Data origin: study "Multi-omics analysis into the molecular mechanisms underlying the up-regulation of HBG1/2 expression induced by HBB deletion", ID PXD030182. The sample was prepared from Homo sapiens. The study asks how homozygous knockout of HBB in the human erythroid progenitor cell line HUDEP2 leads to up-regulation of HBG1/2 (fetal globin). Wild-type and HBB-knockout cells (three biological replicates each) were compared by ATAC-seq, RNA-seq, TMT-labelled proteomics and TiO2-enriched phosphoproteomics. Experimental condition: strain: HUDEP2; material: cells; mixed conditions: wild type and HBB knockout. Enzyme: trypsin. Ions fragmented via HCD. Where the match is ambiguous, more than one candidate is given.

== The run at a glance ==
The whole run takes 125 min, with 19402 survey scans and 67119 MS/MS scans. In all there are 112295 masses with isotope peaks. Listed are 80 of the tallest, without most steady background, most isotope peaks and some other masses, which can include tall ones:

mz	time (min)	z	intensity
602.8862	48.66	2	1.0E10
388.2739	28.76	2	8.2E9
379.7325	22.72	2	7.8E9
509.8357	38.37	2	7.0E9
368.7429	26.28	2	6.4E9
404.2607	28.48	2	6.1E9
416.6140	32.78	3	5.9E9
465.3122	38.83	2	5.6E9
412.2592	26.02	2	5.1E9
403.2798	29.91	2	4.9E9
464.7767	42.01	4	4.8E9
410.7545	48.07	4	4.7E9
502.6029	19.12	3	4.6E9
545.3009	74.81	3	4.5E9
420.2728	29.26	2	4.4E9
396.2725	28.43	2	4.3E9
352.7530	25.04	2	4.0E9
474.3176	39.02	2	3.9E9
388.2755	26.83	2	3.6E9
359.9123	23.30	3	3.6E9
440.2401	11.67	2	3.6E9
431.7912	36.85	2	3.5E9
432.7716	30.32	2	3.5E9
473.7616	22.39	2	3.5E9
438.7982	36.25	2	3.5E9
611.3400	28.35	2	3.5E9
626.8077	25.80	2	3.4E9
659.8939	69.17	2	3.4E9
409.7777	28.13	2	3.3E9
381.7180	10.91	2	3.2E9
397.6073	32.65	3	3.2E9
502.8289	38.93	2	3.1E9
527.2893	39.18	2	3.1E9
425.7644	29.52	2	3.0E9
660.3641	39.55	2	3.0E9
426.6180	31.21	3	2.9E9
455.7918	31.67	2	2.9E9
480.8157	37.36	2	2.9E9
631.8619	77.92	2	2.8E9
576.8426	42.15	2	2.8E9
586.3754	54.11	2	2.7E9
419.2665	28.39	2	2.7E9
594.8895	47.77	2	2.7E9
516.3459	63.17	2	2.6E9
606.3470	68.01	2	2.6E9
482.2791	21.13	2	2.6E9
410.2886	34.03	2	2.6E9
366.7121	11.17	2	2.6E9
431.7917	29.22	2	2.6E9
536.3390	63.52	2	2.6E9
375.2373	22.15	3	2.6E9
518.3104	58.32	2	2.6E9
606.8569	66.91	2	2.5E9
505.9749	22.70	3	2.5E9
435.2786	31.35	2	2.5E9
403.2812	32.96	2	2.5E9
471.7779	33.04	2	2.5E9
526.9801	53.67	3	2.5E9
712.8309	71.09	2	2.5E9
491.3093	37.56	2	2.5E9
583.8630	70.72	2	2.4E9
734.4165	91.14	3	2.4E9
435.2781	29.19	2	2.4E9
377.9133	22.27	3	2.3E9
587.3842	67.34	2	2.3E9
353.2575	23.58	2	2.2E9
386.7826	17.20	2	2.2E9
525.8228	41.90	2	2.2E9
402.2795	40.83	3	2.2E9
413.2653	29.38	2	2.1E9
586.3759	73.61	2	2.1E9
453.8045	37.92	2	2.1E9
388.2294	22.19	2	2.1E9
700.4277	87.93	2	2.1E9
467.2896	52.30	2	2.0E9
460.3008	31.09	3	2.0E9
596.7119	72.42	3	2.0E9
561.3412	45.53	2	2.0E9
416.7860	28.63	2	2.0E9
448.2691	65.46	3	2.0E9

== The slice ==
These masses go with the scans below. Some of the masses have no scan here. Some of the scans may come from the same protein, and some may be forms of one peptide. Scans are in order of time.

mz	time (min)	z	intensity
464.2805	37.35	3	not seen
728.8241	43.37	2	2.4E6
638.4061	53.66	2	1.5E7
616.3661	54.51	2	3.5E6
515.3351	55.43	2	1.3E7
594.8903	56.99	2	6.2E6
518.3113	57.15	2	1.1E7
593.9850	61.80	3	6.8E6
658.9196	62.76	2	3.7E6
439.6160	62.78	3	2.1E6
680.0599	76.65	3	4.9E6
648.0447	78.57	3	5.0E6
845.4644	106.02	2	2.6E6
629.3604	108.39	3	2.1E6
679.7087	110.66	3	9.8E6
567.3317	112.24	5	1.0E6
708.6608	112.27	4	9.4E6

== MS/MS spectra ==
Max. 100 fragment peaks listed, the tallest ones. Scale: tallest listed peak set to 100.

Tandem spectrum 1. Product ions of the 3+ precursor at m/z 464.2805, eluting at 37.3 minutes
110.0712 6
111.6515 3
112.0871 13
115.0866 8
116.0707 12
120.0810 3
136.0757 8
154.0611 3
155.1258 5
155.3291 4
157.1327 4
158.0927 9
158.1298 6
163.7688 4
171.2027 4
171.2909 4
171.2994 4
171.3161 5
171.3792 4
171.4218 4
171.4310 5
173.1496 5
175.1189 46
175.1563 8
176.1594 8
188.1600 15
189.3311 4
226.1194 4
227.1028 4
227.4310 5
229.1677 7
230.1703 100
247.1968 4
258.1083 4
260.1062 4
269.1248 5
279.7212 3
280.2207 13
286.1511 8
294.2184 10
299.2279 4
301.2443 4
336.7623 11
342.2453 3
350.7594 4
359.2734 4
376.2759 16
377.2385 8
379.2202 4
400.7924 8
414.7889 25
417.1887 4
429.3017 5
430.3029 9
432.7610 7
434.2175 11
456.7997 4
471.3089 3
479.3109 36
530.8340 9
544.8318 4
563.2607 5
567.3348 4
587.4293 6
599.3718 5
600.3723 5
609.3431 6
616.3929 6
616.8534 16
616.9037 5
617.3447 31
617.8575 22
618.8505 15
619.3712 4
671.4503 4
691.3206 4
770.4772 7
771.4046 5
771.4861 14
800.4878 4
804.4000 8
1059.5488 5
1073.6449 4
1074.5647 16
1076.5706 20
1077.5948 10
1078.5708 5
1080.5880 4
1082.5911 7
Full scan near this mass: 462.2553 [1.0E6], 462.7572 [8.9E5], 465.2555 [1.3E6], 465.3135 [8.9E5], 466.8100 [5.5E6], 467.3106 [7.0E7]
Ion assignments: tag ion = 230.1703; y(1) = 175.1189; b(4)(2+) = 479.3109; b(3)(2+) = 414.7889; Imm-R-NH3 = 112.0871; y(3) = 434.2175; b(1)(2+) = 294.2184; y(1)-NH3 = 158.0927; y(6) = 804.4000; y(2)-NH3 = 286.1511; b(1) = 587.4293; y(4) = 563.2607; y(5) = 691.3206; b(2)(2+) = 350.7594; b(5)(2+) = 544.8318; y(3)-NH3 = 417.1887; b(2)-NH3(2+) = 342.2453
Candidate peptides:
1. [TMT6plex]-K[TMT6plex]LQEMQR (confidence 0.99)
Protein: Abnormal spindle-like microcephaly-associated protein (ASPM, Q8IZT6)

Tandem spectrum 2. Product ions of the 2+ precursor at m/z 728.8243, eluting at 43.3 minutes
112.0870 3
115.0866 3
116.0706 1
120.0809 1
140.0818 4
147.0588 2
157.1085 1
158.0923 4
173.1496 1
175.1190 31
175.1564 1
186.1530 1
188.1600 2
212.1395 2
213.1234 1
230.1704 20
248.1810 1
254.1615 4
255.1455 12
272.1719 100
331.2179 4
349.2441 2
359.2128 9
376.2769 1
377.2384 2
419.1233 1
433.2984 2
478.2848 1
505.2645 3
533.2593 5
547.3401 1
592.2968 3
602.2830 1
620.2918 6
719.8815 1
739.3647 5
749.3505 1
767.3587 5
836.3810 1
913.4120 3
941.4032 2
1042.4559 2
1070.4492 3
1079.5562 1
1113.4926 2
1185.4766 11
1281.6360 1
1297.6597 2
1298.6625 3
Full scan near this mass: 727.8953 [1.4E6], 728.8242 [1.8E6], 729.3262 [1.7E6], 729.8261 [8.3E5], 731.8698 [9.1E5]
Ion assignments: y(2) = 272.1719; y(1) = 175.1190; tag ion = 230.1704; y(2)-NH3 = 255.1455; b(7) = 1185.4766; b(1) = 359.2128; b(3) = 620.2918; b(4) = 767.3587; b(2) = 533.2593; a(4) = 739.3647; a(1) = 331.2179; y(2)-H2O = 254.1615; y(1)-NH3 = 158.0923; a(5) = 913.4120; a(3) = 592.2968; Imm-R-NH3 = 112.0870; a(2) = 505.2645; b(6) = 1070.4492; a(6) = 1042.4559; b(5) = 941.4032; y(1)-H2O = 157.1085; Imm-F = 120.0809; int. C[+71.0371]ED = 419.1233; b(3)-H2O = 602.2830; b(4)-H2O = 749.3505
Candidate peptides:
1. [+229.1629]-EC[+71.0371]SFC[+71.0371]EDPR (confidence 0.90)
Protein: PHD finger protein 14 (PHF14, O94880)

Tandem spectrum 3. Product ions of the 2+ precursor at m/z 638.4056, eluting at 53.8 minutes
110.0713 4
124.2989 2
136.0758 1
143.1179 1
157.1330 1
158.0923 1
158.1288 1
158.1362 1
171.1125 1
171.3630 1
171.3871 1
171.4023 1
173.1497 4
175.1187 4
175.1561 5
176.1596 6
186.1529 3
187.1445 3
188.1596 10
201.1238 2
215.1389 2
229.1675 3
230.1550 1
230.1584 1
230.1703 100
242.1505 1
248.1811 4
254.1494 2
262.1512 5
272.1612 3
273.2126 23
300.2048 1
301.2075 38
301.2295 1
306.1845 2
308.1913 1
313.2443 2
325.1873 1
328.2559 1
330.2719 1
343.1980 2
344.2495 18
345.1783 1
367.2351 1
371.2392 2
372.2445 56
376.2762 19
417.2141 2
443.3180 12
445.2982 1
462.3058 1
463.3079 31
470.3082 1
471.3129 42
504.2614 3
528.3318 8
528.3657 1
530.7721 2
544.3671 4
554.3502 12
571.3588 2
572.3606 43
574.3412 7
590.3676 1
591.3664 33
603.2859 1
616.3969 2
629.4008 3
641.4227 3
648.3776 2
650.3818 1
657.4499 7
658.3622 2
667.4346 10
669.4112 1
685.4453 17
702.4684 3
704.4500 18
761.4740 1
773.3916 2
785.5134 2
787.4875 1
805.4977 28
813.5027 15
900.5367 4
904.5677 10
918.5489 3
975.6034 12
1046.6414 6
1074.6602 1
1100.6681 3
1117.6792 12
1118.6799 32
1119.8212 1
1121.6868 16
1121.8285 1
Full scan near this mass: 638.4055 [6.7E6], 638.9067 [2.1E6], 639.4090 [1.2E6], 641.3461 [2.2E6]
Ion assignments: tag ion = 230.1703; b(2) = 372.2445; b(4) = 572.3606; b(3) = 471.3129; b(1) = 301.2075; y(3) = 591.3664; y(2) = 463.3079; y(5) = 805.4977; a(1) = 273.2126; y(1) = 376.2762; y(4) = 704.4500; a(2) = 344.2495; b(5) = 685.4453; b(6) = 813.5027; y(7) = 975.6034; b(4)-H2O = 554.3502; a(3) = 443.3180; b(5)-H2O = 667.4346; y(6) = 904.5677; a(5) = 657.4499; y(3)-NH3 = 574.3412; b(7) = 900.5367; a(4) = 544.3671; parent-H2O(2+) = 629.4008; int. AVT = 272.1612; int. TI-CO = 187.1445; a(6) = 785.5134; int. VT = 201.1238; int. AVT-H2O = 254.1494; int. TI = 215.1389; int. TIQ = 343.1980; int. IQ = 242.1505; int. AV = 171.1125; int. AV-CO = 143.1179; y(5)-H2O = 787.4875; int. TIQ-H2O = 325.1873; y(2)-H2O = 445.2982
Candidate peptides:
1. [TMT6plex]-AAVTIQSK[TMT6plex] (confidence 0.99)
Protein: Abnormal spindle-like microcephaly-associated protein (ASPM, Q8IZT6)

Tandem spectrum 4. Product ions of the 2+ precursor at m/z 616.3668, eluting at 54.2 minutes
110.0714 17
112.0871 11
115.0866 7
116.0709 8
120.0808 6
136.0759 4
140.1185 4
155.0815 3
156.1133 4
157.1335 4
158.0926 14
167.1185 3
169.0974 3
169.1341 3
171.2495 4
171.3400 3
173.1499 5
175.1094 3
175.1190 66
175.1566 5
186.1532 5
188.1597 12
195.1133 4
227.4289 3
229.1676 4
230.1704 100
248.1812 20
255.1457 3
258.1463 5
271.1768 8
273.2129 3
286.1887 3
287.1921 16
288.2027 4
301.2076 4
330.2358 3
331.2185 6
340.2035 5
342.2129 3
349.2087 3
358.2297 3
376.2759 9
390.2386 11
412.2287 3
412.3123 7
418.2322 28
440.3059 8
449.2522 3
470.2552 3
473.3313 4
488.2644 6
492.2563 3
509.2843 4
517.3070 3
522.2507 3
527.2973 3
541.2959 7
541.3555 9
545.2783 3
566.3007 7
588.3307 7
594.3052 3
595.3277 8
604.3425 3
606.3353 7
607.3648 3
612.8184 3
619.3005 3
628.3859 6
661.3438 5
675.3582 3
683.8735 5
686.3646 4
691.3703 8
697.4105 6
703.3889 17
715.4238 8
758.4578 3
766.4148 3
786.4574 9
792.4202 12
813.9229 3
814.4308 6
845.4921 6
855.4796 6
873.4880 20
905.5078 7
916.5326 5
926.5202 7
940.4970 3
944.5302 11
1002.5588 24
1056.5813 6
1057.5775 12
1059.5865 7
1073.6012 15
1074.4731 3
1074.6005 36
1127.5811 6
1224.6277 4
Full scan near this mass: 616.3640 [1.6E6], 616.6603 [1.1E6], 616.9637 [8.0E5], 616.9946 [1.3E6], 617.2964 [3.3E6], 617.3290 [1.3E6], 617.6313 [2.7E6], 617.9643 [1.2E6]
Ion assignments: tag ion = 230.1704; y(1) = 175.1190; b(7) = 873.4880; y(1)-NH3 = 158.0926; y(8) = 792.4202; b(8) = 944.5302; Imm-R-NH3 = 112.0871; b(3) = 541.3555; b(6) = 786.4574; b(2) = 440.3059; y(2)-NH3 = 271.1768; b(5) = 715.4238; y(7) = 691.3703; b(8)-H2O = 926.5202; a(2) = 412.3123; y(9) = 905.5078; b(4) = 628.3859; b(7)-H2O = 855.4796; b(5)-H2O = 697.4105; a(7) = 845.4921; a(8) = 916.5326; y(2) = 288.2027; y(3)-NH3 = 342.2129; y(6) = 604.3425; parent-H2O(2+) = 607.3648; y(5) = 517.3070; a(6) = 758.4578
Candidate peptides:
1. [TMT6plex]-PLTSSASAIR (confidence 0.99)
Protein: PHD finger protein 14 (PHF14, O94880)

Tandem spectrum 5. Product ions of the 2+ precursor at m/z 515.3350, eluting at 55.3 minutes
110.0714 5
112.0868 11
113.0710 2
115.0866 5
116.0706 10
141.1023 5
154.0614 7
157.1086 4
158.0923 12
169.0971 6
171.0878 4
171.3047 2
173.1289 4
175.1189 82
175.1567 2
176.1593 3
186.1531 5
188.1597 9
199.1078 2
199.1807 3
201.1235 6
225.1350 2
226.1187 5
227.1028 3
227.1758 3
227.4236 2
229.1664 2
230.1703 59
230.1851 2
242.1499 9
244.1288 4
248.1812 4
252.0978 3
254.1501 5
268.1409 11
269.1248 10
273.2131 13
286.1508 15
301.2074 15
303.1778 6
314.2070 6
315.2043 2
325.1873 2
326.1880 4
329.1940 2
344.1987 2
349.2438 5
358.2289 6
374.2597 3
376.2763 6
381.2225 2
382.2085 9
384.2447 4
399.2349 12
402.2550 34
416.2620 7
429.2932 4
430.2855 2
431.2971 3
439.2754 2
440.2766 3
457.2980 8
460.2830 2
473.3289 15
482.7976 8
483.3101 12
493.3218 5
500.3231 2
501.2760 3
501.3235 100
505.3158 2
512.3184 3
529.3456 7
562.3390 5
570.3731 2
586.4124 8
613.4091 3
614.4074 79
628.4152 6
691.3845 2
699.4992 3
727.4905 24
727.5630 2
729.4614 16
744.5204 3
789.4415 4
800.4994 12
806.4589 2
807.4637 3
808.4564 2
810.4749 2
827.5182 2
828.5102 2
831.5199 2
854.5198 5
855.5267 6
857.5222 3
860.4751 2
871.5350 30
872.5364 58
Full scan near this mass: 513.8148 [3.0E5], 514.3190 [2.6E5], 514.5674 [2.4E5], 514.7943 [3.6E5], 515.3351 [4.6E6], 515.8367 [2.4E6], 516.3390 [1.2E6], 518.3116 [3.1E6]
Ion assignments: b(3) = 501.3235; y(1) = 175.1189; b(4) = 614.4074; tag ion = 230.1703; b(2) = 402.2550; b(5) = 727.4905; y(6) = 729.4614; a(3) = 473.3289; b(1) = 301.2074; y(2)-NH3 = 286.1508; a(1) = 273.2131; b(3)-H2O = 483.3101; y(1)-NH3 = 158.0923; y(3)-NH3 = 399.2349; Imm-R-NH3 = 112.0868; int. LQ = 242.1499; a(4) = 586.4124; y(3) = 416.2620; y(4) = 529.3456; y(5) = 628.4152; int. TVI = 314.2070; y(2) = 303.1778; int. TV = 201.1235; b(2)-H2O = 384.2447; y(1)-H2O = 157.1086; int. TV-CO = 173.1289; y(4)-NH3 = 512.3184; a(2) = 374.2597; int. IL-CO = 199.1807; a(5) = 699.4992; int. IL = 227.1758
Candidate peptides:
1. [TMT6plex]-ATVILQR (confidence 0.99)
Protein: Abnormal spindle-like microcephaly-associated protein (ASPM, Q8IZT6)

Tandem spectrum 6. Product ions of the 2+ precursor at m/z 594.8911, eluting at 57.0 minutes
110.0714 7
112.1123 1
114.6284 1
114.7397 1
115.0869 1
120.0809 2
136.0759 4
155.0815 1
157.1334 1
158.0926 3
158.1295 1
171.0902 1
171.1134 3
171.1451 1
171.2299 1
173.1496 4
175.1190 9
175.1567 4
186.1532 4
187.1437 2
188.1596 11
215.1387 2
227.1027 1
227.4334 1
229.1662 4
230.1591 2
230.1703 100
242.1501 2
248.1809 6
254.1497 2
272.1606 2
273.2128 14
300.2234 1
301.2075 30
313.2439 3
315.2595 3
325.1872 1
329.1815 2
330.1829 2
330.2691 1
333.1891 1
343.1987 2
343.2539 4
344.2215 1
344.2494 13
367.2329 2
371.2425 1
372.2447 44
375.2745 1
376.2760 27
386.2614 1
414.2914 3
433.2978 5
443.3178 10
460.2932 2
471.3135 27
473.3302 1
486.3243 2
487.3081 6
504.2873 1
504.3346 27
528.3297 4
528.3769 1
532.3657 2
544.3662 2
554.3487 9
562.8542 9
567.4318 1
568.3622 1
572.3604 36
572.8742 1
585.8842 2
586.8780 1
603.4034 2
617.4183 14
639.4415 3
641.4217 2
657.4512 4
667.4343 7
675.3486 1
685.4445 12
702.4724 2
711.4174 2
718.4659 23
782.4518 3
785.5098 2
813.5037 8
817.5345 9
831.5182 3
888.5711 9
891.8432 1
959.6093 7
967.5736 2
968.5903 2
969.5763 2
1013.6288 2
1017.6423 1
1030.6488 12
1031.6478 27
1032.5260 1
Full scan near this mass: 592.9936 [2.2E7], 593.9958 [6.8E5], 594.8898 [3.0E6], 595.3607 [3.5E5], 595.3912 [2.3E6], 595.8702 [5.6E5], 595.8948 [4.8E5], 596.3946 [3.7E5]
Ion assignments: tag ion = 230.1703; b(2) = 372.2447; b(4) = 572.3604; b(1) = 301.2075; b(3) = 471.3135; y(2) = 504.3346; y(1) = 376.2760; y(4) = 718.4659; a(1) = 273.2128; y(3) = 617.4183; a(2) = 344.2494; b(5) = 685.4445; a(3) = 443.3178; y(6) = 888.5711; b(4)-H2O = 554.3487; y(5) = 817.5345; b(6) = 813.5037; b(5)-H2O = 667.4343; y(2)-NH3 = 487.3081; a(5) = 657.4512; int. AV = 171.1134; y(2)-H2O = 486.3243; a(4) = 544.3662; int. TIQ = 343.1987; int. AVT-H2O = 254.1497; a(6) = 785.5098; int. AVT = 272.1606; int. TI = 215.1387; int. TI-CO = 187.1437; int. IQ = 242.1501; parent-H2O(2+) = 585.8842; int. TIQ-H2O = 325.1872
Candidate peptides:
1. [TMT6plex]-AAVTIQK[TMT6plex] (confidence 0.99)
Protein: Abnormal spindle-like microcephaly-associated protein (ASPM, Q8IZT6) (or a close relative)

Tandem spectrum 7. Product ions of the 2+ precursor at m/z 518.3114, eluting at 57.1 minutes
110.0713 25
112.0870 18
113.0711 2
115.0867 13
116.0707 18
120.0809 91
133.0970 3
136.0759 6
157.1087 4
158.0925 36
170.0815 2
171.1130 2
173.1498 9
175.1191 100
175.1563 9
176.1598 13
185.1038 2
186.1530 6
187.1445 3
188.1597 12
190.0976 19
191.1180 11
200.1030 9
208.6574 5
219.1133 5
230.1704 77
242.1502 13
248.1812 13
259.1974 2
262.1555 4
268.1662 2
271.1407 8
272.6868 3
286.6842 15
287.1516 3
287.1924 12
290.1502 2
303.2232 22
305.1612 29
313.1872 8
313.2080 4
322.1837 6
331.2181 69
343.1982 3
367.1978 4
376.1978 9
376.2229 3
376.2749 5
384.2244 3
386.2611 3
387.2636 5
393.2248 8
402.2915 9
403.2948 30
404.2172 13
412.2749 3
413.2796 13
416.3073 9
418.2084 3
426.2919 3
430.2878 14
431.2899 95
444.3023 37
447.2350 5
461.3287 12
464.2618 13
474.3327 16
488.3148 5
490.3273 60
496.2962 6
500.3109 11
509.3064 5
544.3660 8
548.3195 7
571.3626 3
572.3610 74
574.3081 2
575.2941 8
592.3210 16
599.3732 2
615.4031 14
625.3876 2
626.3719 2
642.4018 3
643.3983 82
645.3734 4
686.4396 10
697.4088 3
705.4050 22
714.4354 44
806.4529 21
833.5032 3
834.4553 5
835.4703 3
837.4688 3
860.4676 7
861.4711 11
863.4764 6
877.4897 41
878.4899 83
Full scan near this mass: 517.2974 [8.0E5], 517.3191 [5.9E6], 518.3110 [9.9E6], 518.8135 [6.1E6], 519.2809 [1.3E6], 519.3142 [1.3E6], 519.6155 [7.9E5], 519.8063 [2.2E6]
Ion assignments: y(1) = 175.1191; Imm-F = 120.0809; b(4) = 643.3983; tag ion = 230.1704; b(3) = 572.3610; b(1) = 331.2181; b(5) = 714.4354; b(2) = 444.3023; y(1)-NH3 = 158.0925; y(2)-NH3 = 305.1612; a(1) = 303.2232; y(6) = 705.4050; Imm-R-NH3 = 112.0870; y(5) = 592.3210; a(4) = 615.4031; int. IQ = 242.1502; y(4) = 464.2618; int. AF-CO = 191.1180; a(5) = 686.4396; a(2) = 416.3073; y(3)-NH3 = 376.1978; int. QA = 200.1030; int. IQA = 313.1872; int. QAA = 271.1407; a(3) = 544.3660; y(5)-NH3 = 575.2941; y(3) = 393.2248; y(2) = 322.1837; y(4)-NH3 = 447.2350; parent-H2O(2+) = 509.3064; int. AF = 219.1133; y(1)-H2O = 157.1087; b(2)-H2O = 426.2919; int. IQAA = 384.2244; b(5)-NH3 = 697.4088; int. QAAF = 418.2084; b(4)-NH3 = 626.3719; int. AAF = 290.1502; b(4)-H2O = 625.3876
Candidate peptides:
1. [TMT6plex]-TIQAAFR (confidence 0.99)
Protein: Abnormal spindle-like microcephaly-associated protein (ASPM, Q8IZT6)

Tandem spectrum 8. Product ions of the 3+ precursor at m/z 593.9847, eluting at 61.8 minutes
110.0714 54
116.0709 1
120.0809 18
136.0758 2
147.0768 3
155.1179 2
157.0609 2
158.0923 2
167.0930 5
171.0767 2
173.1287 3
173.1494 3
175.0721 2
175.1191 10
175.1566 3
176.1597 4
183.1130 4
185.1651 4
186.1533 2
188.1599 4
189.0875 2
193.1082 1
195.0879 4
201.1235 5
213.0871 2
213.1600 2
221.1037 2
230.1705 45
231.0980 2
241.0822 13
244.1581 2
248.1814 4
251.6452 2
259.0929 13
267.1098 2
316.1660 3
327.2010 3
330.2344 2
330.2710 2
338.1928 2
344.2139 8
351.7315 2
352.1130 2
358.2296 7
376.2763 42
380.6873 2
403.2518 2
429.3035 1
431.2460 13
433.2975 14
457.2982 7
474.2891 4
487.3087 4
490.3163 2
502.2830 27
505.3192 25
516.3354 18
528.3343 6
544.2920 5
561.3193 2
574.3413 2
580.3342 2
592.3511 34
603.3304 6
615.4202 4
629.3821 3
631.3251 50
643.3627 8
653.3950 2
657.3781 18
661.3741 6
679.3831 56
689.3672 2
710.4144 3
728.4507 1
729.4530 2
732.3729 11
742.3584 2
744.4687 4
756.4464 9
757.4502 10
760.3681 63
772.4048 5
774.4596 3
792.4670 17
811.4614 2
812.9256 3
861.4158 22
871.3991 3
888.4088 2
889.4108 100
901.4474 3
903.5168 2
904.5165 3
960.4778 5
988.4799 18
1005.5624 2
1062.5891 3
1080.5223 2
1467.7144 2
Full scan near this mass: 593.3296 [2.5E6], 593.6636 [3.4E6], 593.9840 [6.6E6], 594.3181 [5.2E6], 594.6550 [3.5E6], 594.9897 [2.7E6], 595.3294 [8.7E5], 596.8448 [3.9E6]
Ion assignments: b(6) = 889.4108; b(5) = 760.3681; y(4) = 679.3831; b(4) = 631.3251; tag ion = 230.1705; y(1) = 376.2763; y(3) = 592.3511; b(3) = 502.2830; y(2) = 505.3192; a(6) = 861.4158; b(7) = 988.4799; y(5) = 792.4670; b(2) = 431.2460; int. EE = 259.0929; int. EE-H2O = 241.0822; a(5) = 732.3729; b(1) = 344.2139; a(4) = 603.3304; y(4)-H2O = 661.3741; int. LS = 201.1235; a(3) = 474.2891; y(2)-H2O = 487.3087; int. VL-CO = 185.1651; int. LS-H2O = 183.1130; y(5)-H2O = 774.4596; int. SS-CO = 147.0768; int. LS-CO = 173.1287; b(6)-H2O = 871.3991; y(3)-H2O = 574.3413; int. EE-CO = 231.0980; a(2) = 403.2518; int. SS = 175.0721; int. SS-H2O = 157.0609; b(5)-H2O = 742.3584; y(2)-H2O(2+) = 244.1581; int. VL = 213.1600
Candidate peptides:
1. [TMT6plex]-NSAEEEVLSSEK[TMT6plex] (confidence 0.99)
Protein: PHD finger protein 14 (PHF14, O94880)

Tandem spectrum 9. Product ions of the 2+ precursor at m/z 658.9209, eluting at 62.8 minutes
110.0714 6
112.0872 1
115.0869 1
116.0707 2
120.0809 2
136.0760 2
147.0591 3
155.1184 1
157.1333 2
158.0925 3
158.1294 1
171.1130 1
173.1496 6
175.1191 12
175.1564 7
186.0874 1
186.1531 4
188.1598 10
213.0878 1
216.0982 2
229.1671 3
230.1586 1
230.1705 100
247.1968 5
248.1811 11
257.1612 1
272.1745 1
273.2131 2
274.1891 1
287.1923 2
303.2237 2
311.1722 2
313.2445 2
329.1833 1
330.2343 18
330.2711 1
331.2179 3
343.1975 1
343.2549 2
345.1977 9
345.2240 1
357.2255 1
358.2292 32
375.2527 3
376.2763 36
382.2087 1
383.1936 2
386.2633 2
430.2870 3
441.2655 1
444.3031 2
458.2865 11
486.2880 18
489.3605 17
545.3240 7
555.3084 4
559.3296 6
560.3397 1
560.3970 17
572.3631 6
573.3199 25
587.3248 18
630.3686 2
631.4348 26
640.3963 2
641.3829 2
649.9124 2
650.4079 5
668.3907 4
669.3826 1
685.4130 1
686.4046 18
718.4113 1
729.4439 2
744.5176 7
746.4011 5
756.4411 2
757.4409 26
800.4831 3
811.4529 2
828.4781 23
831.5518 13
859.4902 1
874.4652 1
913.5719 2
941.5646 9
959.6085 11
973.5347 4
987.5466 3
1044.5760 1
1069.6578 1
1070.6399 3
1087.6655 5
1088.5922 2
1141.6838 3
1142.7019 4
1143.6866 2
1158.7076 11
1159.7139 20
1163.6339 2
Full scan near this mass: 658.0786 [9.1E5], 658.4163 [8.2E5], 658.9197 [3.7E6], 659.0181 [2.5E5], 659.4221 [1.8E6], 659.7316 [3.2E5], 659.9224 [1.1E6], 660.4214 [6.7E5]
Ion assignments: tag ion = 230.1705; y(1) = 376.2763; b(1) = 358.2292; b(5) = 757.4409; y(4) = 631.4348; b(3) = 573.3199; b(6) = 828.4781; b(4) = 686.4046; a(1) = 330.2343; b(2) = 486.2880; y(3) = 560.3970; y(2) = 489.3605; y(6) = 831.5518; y(7) = 959.6085; b(7) = 941.5646; y(5) = 744.5176; a(3) = 545.3240; parent-NH3(2+) = 650.4079; b(3)-H2O = 555.3084; b(4)-H2O = 668.3907; a(6) = 800.4831; b(6)-NH3 = 811.4529; int. QS = 216.0982; parent-H2O(2+) = 649.9124; a(7) = 913.5719; a(5) = 729.4439; int. QSI-H2O = 311.1722; b(4)-NH3 = 669.3826; int. QSI = 329.1833; int. SIAA = 343.1975
Candidate peptides:
1. [TMT6plex]-QQSIAALK[TMT6plex] (confidence 0.99)
Protein: Abnormal spindle-like microcephaly-associated protein (ASPM, Q8IZT6)

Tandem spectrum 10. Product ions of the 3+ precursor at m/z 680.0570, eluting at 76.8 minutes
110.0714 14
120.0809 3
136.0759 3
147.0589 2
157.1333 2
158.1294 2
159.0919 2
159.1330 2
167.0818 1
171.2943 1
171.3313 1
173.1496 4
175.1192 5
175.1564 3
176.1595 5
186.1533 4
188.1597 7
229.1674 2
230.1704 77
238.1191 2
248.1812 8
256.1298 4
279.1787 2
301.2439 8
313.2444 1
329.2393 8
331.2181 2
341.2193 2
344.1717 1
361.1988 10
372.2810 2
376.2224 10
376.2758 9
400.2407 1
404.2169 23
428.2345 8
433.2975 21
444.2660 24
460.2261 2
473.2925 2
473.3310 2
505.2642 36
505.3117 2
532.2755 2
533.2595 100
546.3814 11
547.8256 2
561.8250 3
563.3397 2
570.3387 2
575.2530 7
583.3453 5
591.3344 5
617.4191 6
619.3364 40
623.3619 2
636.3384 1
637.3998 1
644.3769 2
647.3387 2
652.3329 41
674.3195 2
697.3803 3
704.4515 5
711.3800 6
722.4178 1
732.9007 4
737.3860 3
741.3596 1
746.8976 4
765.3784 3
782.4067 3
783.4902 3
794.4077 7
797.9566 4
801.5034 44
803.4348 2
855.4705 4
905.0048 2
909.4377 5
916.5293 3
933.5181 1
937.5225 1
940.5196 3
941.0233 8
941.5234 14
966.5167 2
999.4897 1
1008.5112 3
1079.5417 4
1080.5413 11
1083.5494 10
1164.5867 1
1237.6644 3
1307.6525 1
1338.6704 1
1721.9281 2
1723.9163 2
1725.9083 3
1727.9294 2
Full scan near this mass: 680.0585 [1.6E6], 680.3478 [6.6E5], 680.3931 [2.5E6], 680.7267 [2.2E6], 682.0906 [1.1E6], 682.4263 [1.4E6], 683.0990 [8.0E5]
Ion assignments: tag ion = 230.1704; y(6) = 801.5034; b(6)(2+) = 619.3364; b(2) = 444.2660; y(2) = 433.2975; y(3) = 546.3814; y(1) = 376.2758; b(1) = 329.2393; a(1) = 301.2439; int. DFC[+71.0371]K[+229.1629] = 794.4077; y(4) = 617.4191; b(8)(2+) = 711.3800; y(5) = 704.4515; b(3) = 591.3344; y(10)(2+) = 797.9566; int. PSA = 256.1298; b(9)(2+) = 746.8976; y(11)(2+) = 855.4705; y(7) = 916.5293; b(4) = 765.3784; a(4) = 737.3860; b(5)(2+) = 561.8250; b(6) = 1237.6644; Imm-F = 120.0809; y(6)-H2O = 783.4902; int. PSA-H2O = 238.1191; int. C[+71.0371]K[+229.1629]D = 647.3387; b(10)(2+) = 803.4348; a(3) = 563.3397; y(8)(2+) = 637.3998
Candidate peptides:
1. [+229.1629]-VDFC[+71.0371]K[+229.1629]DPSAIGK[+229.1629] (confidence 0.90)
Protein: Caspase-6 (CASP6, P55212)

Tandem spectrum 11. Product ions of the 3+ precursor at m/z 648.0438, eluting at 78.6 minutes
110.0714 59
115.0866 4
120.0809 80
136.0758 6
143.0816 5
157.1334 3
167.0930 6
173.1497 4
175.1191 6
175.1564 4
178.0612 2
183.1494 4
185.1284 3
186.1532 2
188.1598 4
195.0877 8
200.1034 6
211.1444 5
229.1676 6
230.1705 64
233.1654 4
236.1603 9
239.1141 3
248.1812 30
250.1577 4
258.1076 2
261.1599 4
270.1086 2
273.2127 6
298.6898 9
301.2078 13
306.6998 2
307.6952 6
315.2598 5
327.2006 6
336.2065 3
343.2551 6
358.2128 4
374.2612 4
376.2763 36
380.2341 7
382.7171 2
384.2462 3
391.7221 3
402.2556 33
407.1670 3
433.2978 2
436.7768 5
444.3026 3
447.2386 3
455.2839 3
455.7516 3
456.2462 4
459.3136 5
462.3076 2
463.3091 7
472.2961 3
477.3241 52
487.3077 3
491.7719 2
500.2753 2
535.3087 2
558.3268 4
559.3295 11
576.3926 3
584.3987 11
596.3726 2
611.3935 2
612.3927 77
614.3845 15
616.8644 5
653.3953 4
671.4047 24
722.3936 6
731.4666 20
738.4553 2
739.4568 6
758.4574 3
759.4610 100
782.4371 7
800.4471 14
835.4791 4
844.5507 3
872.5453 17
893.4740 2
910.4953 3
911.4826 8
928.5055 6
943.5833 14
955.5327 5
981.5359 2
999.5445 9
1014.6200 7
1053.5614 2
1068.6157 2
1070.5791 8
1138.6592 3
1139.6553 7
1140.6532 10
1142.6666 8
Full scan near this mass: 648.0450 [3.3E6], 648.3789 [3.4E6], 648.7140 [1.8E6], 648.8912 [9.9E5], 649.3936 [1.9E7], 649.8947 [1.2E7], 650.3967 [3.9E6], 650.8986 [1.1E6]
Ion assignments: b(5) = 759.4610; Imm-F = 120.0809; b(4) = 612.3927; tag ion = 230.1705; Imm-H = 110.0714; y(2) = 477.3241; y(1) = 376.2763; b(2) = 402.2556; y(4) = 671.4047; a(5) = 731.4666; b(6) = 872.5453; y(3) = 614.3845; y(5) = 800.4471; b(7) = 943.5833; b(1) = 301.2078; a(4) = 584.3987; y(3)-H2O(2+) = 298.6898; y(7) = 999.5445; int. GH = 195.0877; y(8) = 1070.5791; y(6)-NH3 = 911.4826; y(5)-H2O = 782.4371; b(8) = 1014.6200; a(1) = 273.2127; y(3)(2+) = 307.6952; int. AQ = 200.1034; y(4)-H2O(2+) = 327.2006; int. GH-CO = 167.0930; y(6) = 928.5055; y(2)-H2O = 459.3136; int. PL = 211.1444; int. AA = 143.0816; a(2) = 374.2612; int. PLF = 358.2128; y(6)-NH3(2+) = 456.2462; int. PL-CO = 183.1494; y(4)-H2O = 653.3953; int. LF-CO = 233.1654; int. AA-CO = 115.0866; int. LF = 261.1599; a(6) = 844.5507; int. IA = 185.1284; int. IA-CO = 157.1334; y(4)(2+) = 336.2065; y(6)-H2O(2+) = 455.7516; int. HT = 239.1141; y(6)-H2O = 910.4953; b(2)-H2O = 384.2462; y(5)-H2O(2+) = 391.7221; y(7)(2+) = 500.2753; y(3)-H2O = 596.3726; y(7)-H2O = 981.5359; int. QE = 258.1076; y(8)-NH3 = 1053.5614
Candidate peptides:
1. [TMT6plex]-ATPLFIAAQEGHTK[TMT6plex] (confidence 0.99)
Protein: Ankyrin repeat and SOCS box protein 3 (ASB3, Q9Y575)

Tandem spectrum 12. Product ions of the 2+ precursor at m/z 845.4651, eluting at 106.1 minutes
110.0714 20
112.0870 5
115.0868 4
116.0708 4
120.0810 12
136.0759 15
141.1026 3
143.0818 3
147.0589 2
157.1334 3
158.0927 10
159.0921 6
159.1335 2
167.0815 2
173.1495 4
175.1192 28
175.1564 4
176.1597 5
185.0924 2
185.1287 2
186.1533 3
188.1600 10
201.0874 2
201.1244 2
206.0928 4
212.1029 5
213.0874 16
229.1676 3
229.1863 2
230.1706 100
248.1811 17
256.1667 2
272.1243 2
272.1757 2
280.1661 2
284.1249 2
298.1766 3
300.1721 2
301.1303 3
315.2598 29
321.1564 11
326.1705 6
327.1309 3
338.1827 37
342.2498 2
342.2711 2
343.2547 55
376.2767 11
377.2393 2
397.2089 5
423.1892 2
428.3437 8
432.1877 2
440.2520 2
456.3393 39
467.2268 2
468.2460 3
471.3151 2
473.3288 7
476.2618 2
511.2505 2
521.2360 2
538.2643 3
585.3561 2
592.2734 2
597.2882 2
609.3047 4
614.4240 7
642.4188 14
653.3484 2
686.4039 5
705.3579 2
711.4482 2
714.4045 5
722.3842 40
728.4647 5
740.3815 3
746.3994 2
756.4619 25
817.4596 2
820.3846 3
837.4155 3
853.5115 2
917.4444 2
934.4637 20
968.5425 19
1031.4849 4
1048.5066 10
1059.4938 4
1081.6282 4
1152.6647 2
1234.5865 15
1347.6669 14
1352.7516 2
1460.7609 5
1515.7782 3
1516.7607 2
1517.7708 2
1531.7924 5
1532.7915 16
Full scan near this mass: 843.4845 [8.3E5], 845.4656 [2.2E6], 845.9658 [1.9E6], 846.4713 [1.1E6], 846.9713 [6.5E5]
Ion assignments: tag ion = 230.1706; b(1) = 343.2547; y(6) = 722.3842; b(2) = 456.3393; y(2) = 338.1827; a(1) = 315.2598; y(1) = 175.1192; b(4) = 756.4619; y(8) = 934.4637; b(6) = 968.5425; int. PD = 213.0874; Imm-Y = 136.0759; y(10) = 1234.5865; y(11) = 1347.6669; b(3) = 642.4188; y(2)-NH3 = 321.1564; y(9) = 1048.5066; y(1)-NH3 = 158.0927; a(2) = 428.3437; a(3) = 614.4240; Imm-W = 159.0921; int. PDI = 326.1705; int. PDIA = 397.2089; a(4) = 728.4647; int. NP = 212.1029; Imm-R-NH3 = 112.0870; y(9)-NH3 = 1031.4849; y(5) = 609.3047; b(7) = 1081.6282; int. AA-CO = 115.0868; int. PDIAA = 468.2460; y(7) = 837.4155; int. NPD = 327.1309; y(4) = 538.2643; int. WN = 301.1303; y(7)-NH3 = 820.3846; int. AA = 143.0818; int. IA-CO = 157.1334; y(4)-NH3 = 521.2360; y(3) = 467.2268; y(5)-NH3 = 592.2734; int. PDIAAE = 597.2882; int. PD-CO = 185.0924; y(8)-NH3 = 917.4444; int. AE = 201.0874; b(8) = 1152.6647; int. IA = 185.1287; int. LW = 300.1721; b(10) = 1352.7516; int. IAA = 256.1667; int. LW-CO = 272.1757; y(6)-NH3 = 705.3579; b(5) = 853.5115; int. AAE = 272.1243
Candidate peptides:
1. [TMT6plex]-LLWNPDIAAEYR (confidence 0.99)
Protein: Abnormal spindle-like microcephaly-associated protein (ASPM, Q8IZT6)

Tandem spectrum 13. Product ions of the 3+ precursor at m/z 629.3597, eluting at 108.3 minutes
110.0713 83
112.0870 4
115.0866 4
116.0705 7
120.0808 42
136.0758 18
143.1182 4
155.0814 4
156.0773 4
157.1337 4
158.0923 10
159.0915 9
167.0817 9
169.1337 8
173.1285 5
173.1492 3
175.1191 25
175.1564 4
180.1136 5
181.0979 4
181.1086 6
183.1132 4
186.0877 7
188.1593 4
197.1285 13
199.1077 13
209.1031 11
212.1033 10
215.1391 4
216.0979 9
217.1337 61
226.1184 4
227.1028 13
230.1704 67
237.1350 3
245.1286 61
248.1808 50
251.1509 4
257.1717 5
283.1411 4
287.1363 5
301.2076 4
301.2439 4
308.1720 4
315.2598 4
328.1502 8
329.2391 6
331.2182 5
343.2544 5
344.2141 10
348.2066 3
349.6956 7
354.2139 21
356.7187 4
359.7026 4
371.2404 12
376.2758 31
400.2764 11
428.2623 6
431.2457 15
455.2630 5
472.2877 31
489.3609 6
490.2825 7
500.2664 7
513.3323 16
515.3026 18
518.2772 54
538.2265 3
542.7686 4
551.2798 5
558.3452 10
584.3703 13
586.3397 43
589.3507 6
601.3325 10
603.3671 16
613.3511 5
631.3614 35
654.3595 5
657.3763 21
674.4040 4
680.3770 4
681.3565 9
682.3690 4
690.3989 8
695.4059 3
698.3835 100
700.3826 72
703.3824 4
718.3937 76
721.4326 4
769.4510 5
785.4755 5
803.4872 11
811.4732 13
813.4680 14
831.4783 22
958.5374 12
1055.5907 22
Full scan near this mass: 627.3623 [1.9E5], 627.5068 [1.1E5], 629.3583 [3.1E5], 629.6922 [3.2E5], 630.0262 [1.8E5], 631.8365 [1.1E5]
Ion assignments: y(6) = 698.3835; b(5) = 718.3937; b(5)-H2O = 700.3826; tag ion = 230.1704; int. PF-CO = 217.1337; int. PF = 245.1286; b(3) = 518.2772; Imm-F = 120.0808; b(4) = 631.3614; y(4) = 472.2877; y(1) = 175.1191; y(9) = 1055.5907; b(6) = 831.4783; y(3)-NH3 = 354.2139; a(4) = 603.3671; b(2) = 431.2457; b(6)-H2O = 813.4680; int. PE = 227.1028; int. PV = 197.1285; int. TP = 199.1077; y(7) = 811.4732; y(8) = 958.5374; y(3) = 371.2404; a(6) = 803.4872; y(1)-NH3 = 158.0923; y(5) = 601.3325; b(1) = 344.2141; y(6)-NH3 = 681.3565; int. PV-CO = 169.1337; int. PET = 328.1502; a(5) = 690.3989; b(3)-H2O = 500.2664; y(6)(2+) = 349.6956; a(3) = 490.2825; b(4)-H2O = 613.3511; y(4)-NH3 = 455.2630; y(6)-H2O = 680.3770; int. TP-H2O = 181.0979; Imm-R-NH3 = 112.0870
Candidate peptides:
1. [TMT6plex]-NSSISIPFIPETPVR (confidence 0.99)
Protein: Abnormal spindle-like microcephaly-associated protein (ASPM, Q8IZT6)

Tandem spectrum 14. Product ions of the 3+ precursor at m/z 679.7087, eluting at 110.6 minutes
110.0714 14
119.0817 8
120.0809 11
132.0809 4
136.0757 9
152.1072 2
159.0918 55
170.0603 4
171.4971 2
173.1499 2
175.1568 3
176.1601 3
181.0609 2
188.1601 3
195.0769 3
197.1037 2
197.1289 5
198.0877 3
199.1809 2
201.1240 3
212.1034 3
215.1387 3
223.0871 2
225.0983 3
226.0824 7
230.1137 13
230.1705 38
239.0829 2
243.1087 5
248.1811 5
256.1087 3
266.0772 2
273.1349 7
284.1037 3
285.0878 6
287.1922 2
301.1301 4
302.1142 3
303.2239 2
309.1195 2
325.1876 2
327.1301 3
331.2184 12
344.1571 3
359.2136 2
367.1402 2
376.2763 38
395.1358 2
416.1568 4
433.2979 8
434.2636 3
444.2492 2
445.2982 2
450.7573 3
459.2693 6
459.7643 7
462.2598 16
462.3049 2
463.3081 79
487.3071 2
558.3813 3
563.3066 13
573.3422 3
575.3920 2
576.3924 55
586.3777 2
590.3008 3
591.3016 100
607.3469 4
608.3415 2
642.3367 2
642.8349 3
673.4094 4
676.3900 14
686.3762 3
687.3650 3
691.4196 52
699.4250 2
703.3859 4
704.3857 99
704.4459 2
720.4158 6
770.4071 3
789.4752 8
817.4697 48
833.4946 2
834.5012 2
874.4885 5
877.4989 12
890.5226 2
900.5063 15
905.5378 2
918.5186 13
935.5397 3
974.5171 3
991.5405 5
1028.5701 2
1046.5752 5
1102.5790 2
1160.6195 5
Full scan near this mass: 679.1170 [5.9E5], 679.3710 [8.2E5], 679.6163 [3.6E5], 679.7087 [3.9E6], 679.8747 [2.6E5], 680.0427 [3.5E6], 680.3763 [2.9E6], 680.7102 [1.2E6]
Ion assignments: b(3) = 591.3016; b(4) = 704.3857; y(2) = 463.3081; y(3) = 576.3924; Imm-W = 159.0918; y(4) = 691.4196; b(5) = 817.4697; tag ion = 230.1705; y(1) = 376.2763; b(2) = 462.2598; b(6)-H2O = 900.5063; a(4) = 676.3900; a(3) = 563.3066; b(6) = 918.5186; int. TQ = 230.1137; y(5) = 877.4989; b(1) = 331.2184; a(5) = 789.4752; int. NW-CO = 273.1349; b(7) = 1046.5752; int. LT-H2O = 197.1289; b(8) = 1160.6195; y(6) = 991.5405; int. QN = 243.1087; int. NW = 301.1301; y(4)-H2O = 673.4094; int. NWD = 416.1568; int. LT = 215.1387; y(6)-NH3 = 974.5171; int. WD = 302.1142; y(3)-H2O = 558.3813; a(2) = 434.2636; int. TQ-H2O = 212.1034; int. TQN = 344.1571; int. LS = 201.1240; b(4)-H2O = 686.3762; a(1) = 303.2239; y(2)-H2O = 445.2982; a(6) = 890.5226; b(7)-H2O = 1028.5701; y(7)-NH3 = 1102.5790; b(2)-H2O = 444.2492
Candidate peptides:
1. [TMT6plex]-TMELLTQNWDLSK[TMT6plex] (confidence 0.99)
Protein: Abnormal spindle-like microcephaly-associated protein (ASPM, Q8IZT6)

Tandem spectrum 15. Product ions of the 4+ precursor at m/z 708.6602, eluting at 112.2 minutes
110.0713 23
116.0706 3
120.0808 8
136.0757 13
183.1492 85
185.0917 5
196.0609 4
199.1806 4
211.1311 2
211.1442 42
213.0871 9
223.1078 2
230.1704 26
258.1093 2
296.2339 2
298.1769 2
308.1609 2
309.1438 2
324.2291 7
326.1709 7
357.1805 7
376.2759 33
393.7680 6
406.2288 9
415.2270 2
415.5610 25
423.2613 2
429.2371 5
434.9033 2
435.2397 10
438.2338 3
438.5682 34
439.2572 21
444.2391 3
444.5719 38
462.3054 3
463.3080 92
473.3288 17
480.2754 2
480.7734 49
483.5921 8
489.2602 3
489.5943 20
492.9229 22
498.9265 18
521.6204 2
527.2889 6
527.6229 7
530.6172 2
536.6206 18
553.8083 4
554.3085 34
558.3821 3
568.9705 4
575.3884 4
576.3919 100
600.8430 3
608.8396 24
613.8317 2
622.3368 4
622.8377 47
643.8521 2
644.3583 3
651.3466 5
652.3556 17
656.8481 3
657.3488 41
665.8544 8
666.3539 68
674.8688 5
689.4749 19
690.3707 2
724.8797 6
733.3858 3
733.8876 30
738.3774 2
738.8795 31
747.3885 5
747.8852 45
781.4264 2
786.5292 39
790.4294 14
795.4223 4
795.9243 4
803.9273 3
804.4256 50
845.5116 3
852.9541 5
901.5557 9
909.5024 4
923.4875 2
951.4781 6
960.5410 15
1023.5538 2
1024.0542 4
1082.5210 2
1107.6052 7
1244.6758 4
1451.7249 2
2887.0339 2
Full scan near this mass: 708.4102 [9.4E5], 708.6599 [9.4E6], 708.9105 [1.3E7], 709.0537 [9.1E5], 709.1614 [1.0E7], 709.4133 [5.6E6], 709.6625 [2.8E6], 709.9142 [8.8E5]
Ion assignments: y(3) = 576.3919; y(2) = 463.3080; int. LP-CO = 183.1492; b(7)(2+) = 666.3539; b(9)(2+) = 804.4256; b(4)(2+) = 480.7734; b(6)(2+) = 622.8377; b(8)(2+) = 747.8852; int. LP = 211.1442; b(7)-H2O(2+) = 657.3488; y(5) = 786.5292; b(7)(3+) = 444.5719; b(5)(2+) = 554.3085; y(1) = 376.2759; b(8)-H2O(2+) = 738.8795; tag ion = 230.1704; b(6)(3+) = 415.5610; Imm-H = 110.0713; int. PIID = 439.2572; y(4) = 689.4749; b(9)(3+) = 536.6206; b(8)(3+) = 498.9265; b(4) = 960.5410; Imm-Y = 136.0757; y(6) = 901.5557; int. DP = 213.0871; Imm-F = 120.0808; b(5) = 1107.6052; int. IDP = 326.1709; int. LPI = 324.2291; y(5)(2+) = 393.7680; b(10)(2+) = 852.9541; int. DP-CO = 185.0917; b(11)(2+) = 909.5024; b(9)-H2O(2+) M+1 = 795.9243; b(6) = 1244.6758; b(9)-H2O(2+) = 795.4223; b(10)(3+) = 568.9705; b(13)(2+) M+1 = 1024.0542; y(3)-H2O = 558.3821; b(3) = 845.5116; b(12)(3+) = 644.3583; b(13)(2+) = 1023.5538; b(3)(2+) = 423.2613; b(6)-H2O(2+) = 613.8317
Candidate peptides:
1. [TMT6plex]-EK[TMT6plex]EDFHSYLPIIDPILSK[TMT6plex] (confidence 0.99)
Protein: Abnormal spindle-like microcephaly-associated protein (ASPM, Q8IZT6)

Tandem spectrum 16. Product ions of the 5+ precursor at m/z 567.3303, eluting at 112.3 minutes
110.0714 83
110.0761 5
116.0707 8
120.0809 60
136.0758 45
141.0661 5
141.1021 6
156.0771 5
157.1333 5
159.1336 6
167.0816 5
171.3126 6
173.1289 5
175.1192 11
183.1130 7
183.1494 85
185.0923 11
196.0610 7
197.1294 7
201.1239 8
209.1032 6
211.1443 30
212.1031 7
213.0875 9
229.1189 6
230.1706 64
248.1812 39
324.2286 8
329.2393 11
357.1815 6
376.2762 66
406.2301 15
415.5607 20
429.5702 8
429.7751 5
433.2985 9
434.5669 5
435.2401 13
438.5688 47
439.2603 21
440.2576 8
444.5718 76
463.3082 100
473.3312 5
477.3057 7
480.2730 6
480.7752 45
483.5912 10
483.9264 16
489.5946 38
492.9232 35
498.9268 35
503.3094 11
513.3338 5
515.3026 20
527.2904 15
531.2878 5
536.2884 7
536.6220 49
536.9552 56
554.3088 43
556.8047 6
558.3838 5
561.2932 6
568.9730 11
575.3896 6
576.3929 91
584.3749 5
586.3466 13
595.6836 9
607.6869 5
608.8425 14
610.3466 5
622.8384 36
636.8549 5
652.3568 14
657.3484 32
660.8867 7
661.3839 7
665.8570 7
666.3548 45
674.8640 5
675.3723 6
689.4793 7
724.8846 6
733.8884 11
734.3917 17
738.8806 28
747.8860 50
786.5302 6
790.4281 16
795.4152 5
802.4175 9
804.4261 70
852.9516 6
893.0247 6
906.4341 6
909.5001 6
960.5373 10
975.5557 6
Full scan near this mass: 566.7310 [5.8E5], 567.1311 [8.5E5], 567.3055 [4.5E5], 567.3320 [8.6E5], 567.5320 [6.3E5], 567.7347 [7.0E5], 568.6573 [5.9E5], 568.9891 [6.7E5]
Ion assignments: y(2) = 463.3082; y(3) = 576.3929; int. LP-CO = 183.1494; Imm-H = 110.0714; b(7)(3+) = 444.5718; b(9)(2+) = 804.4261; y(1) = 376.2762; tag ion = 230.1706; Imm-F = 120.0809; b(9)(3+) M+1 = 536.9552; b(8)(2+) = 747.8860; b(9)(3+) = 536.6220; b(7)(2+) = 666.3548; b(4)(2+) = 480.7752; Imm-Y = 136.0758; b(5)(2+) = 554.3088; b(6)(2+) = 622.8384; b(8)(3+) = 498.9268; b(7)-H2O(2+) = 657.3484; int. LP = 211.1443; b(8)-H2O(2+) = 738.8806; b(6)(3+) = 415.5607; int. DP-CO = 185.0923; b(10)(3+) = 568.9730; b(4) = 960.5373; int. DP = 213.0875; int. LS = 201.1239; int. LPI = 324.2286; y(4) = 689.4793; int. LS-H2O = 183.1130; int. ID = 229.1189; b(10)(2+) = 852.9516; y(5) = 786.5302; b(11)(2+) = 909.5001; y(3)-H2O = 558.3838; b(9)-H2O(2+) = 795.4152; int. LS-CO = 173.1289
Candidate peptides:
1. [TMT6plex]-EK[TMT6plex]EDFHSYLPIIDPILSK[TMT6plex] at M+1 (confidence 0.99)
Protein: Abnormal spindle-like microcephaly-associated protein (ASPM, Q8IZT6)

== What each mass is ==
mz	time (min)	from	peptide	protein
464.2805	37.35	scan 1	[TMT6plex]-K[TMT6plex]LQEMQR	ASPM
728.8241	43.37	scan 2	[+229.1629]-EC[+71.0371]SFC[+71.0371]EDPR	PHF14
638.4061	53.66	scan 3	[TMT6plex]-AAVTIQSK[TMT6plex]	ASPM
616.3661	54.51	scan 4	[TMT6plex]-PLTSSASAIR	PHF14
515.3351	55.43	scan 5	[TMT6plex]-ATVILQR	ASPM
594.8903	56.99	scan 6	[TMT6plex]-AAVTIQK[TMT6plex]	ASPM (or a close relative)
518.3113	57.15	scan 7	[TMT6plex]-TIQAAFR	ASPM
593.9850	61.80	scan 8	[TMT6plex]-NSAEEEVLSSEK[TMT6plex]	PHF14
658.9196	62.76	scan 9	[TMT6plex]-QQSIAALK[TMT6plex]	ASPM
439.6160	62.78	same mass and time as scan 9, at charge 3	[TMT6plex]-QQSIAALK[TMT6plex]	ASPM
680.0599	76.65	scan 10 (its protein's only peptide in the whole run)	[+229.1629]-VDFC[+71.0371]K[+229.1629]DPSAIGK[+229.1629]	CASP6 (rests on one peptide)
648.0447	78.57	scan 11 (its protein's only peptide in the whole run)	[TMT6plex]-ATPLFIAAQEGHTK[TMT6plex]	ASB3 (rests on one peptide)
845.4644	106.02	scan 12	[TMT6plex]-LLWNPDIAAEYR	ASPM
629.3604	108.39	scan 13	[TMT6plex]-NSSISIPFIPETPVR	ASPM
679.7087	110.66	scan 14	[TMT6plex]-TMELLTQNWDLSK[TMT6plex]	ASPM
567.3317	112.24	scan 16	[TMT6plex]-EK[TMT6plex]EDFHSYLPIIDPILSK[TMT6plex] at M+1	ASPM
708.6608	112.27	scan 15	[TMT6plex]-EK[TMT6plex]EDFHSYLPIIDPILSK[TMT6plex]	ASPM

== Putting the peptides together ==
- Scans 1, 3, 5, 6, 7, 9, 12, 13, 14, 15 and 16: 10 peptides of Abnormal spindle-like microcephaly-associated protein (ASPM, Q8IZT6). These scans cover residues 537-554, 855-866, 981-993, 1445-1451, 1823-1830, 2046-2053, 2476-2482, 2744-2750, 2817-2823 and 3424-3438 of its 3477 residues. 1 of the peptides could also come from a close relative.
- Scans 2, 4 and 8: 3 peptides of PHD finger protein 14 (PHF14, O94880). These scans cover residues 83-94, 440-448 and 568-577 of its 948 residues.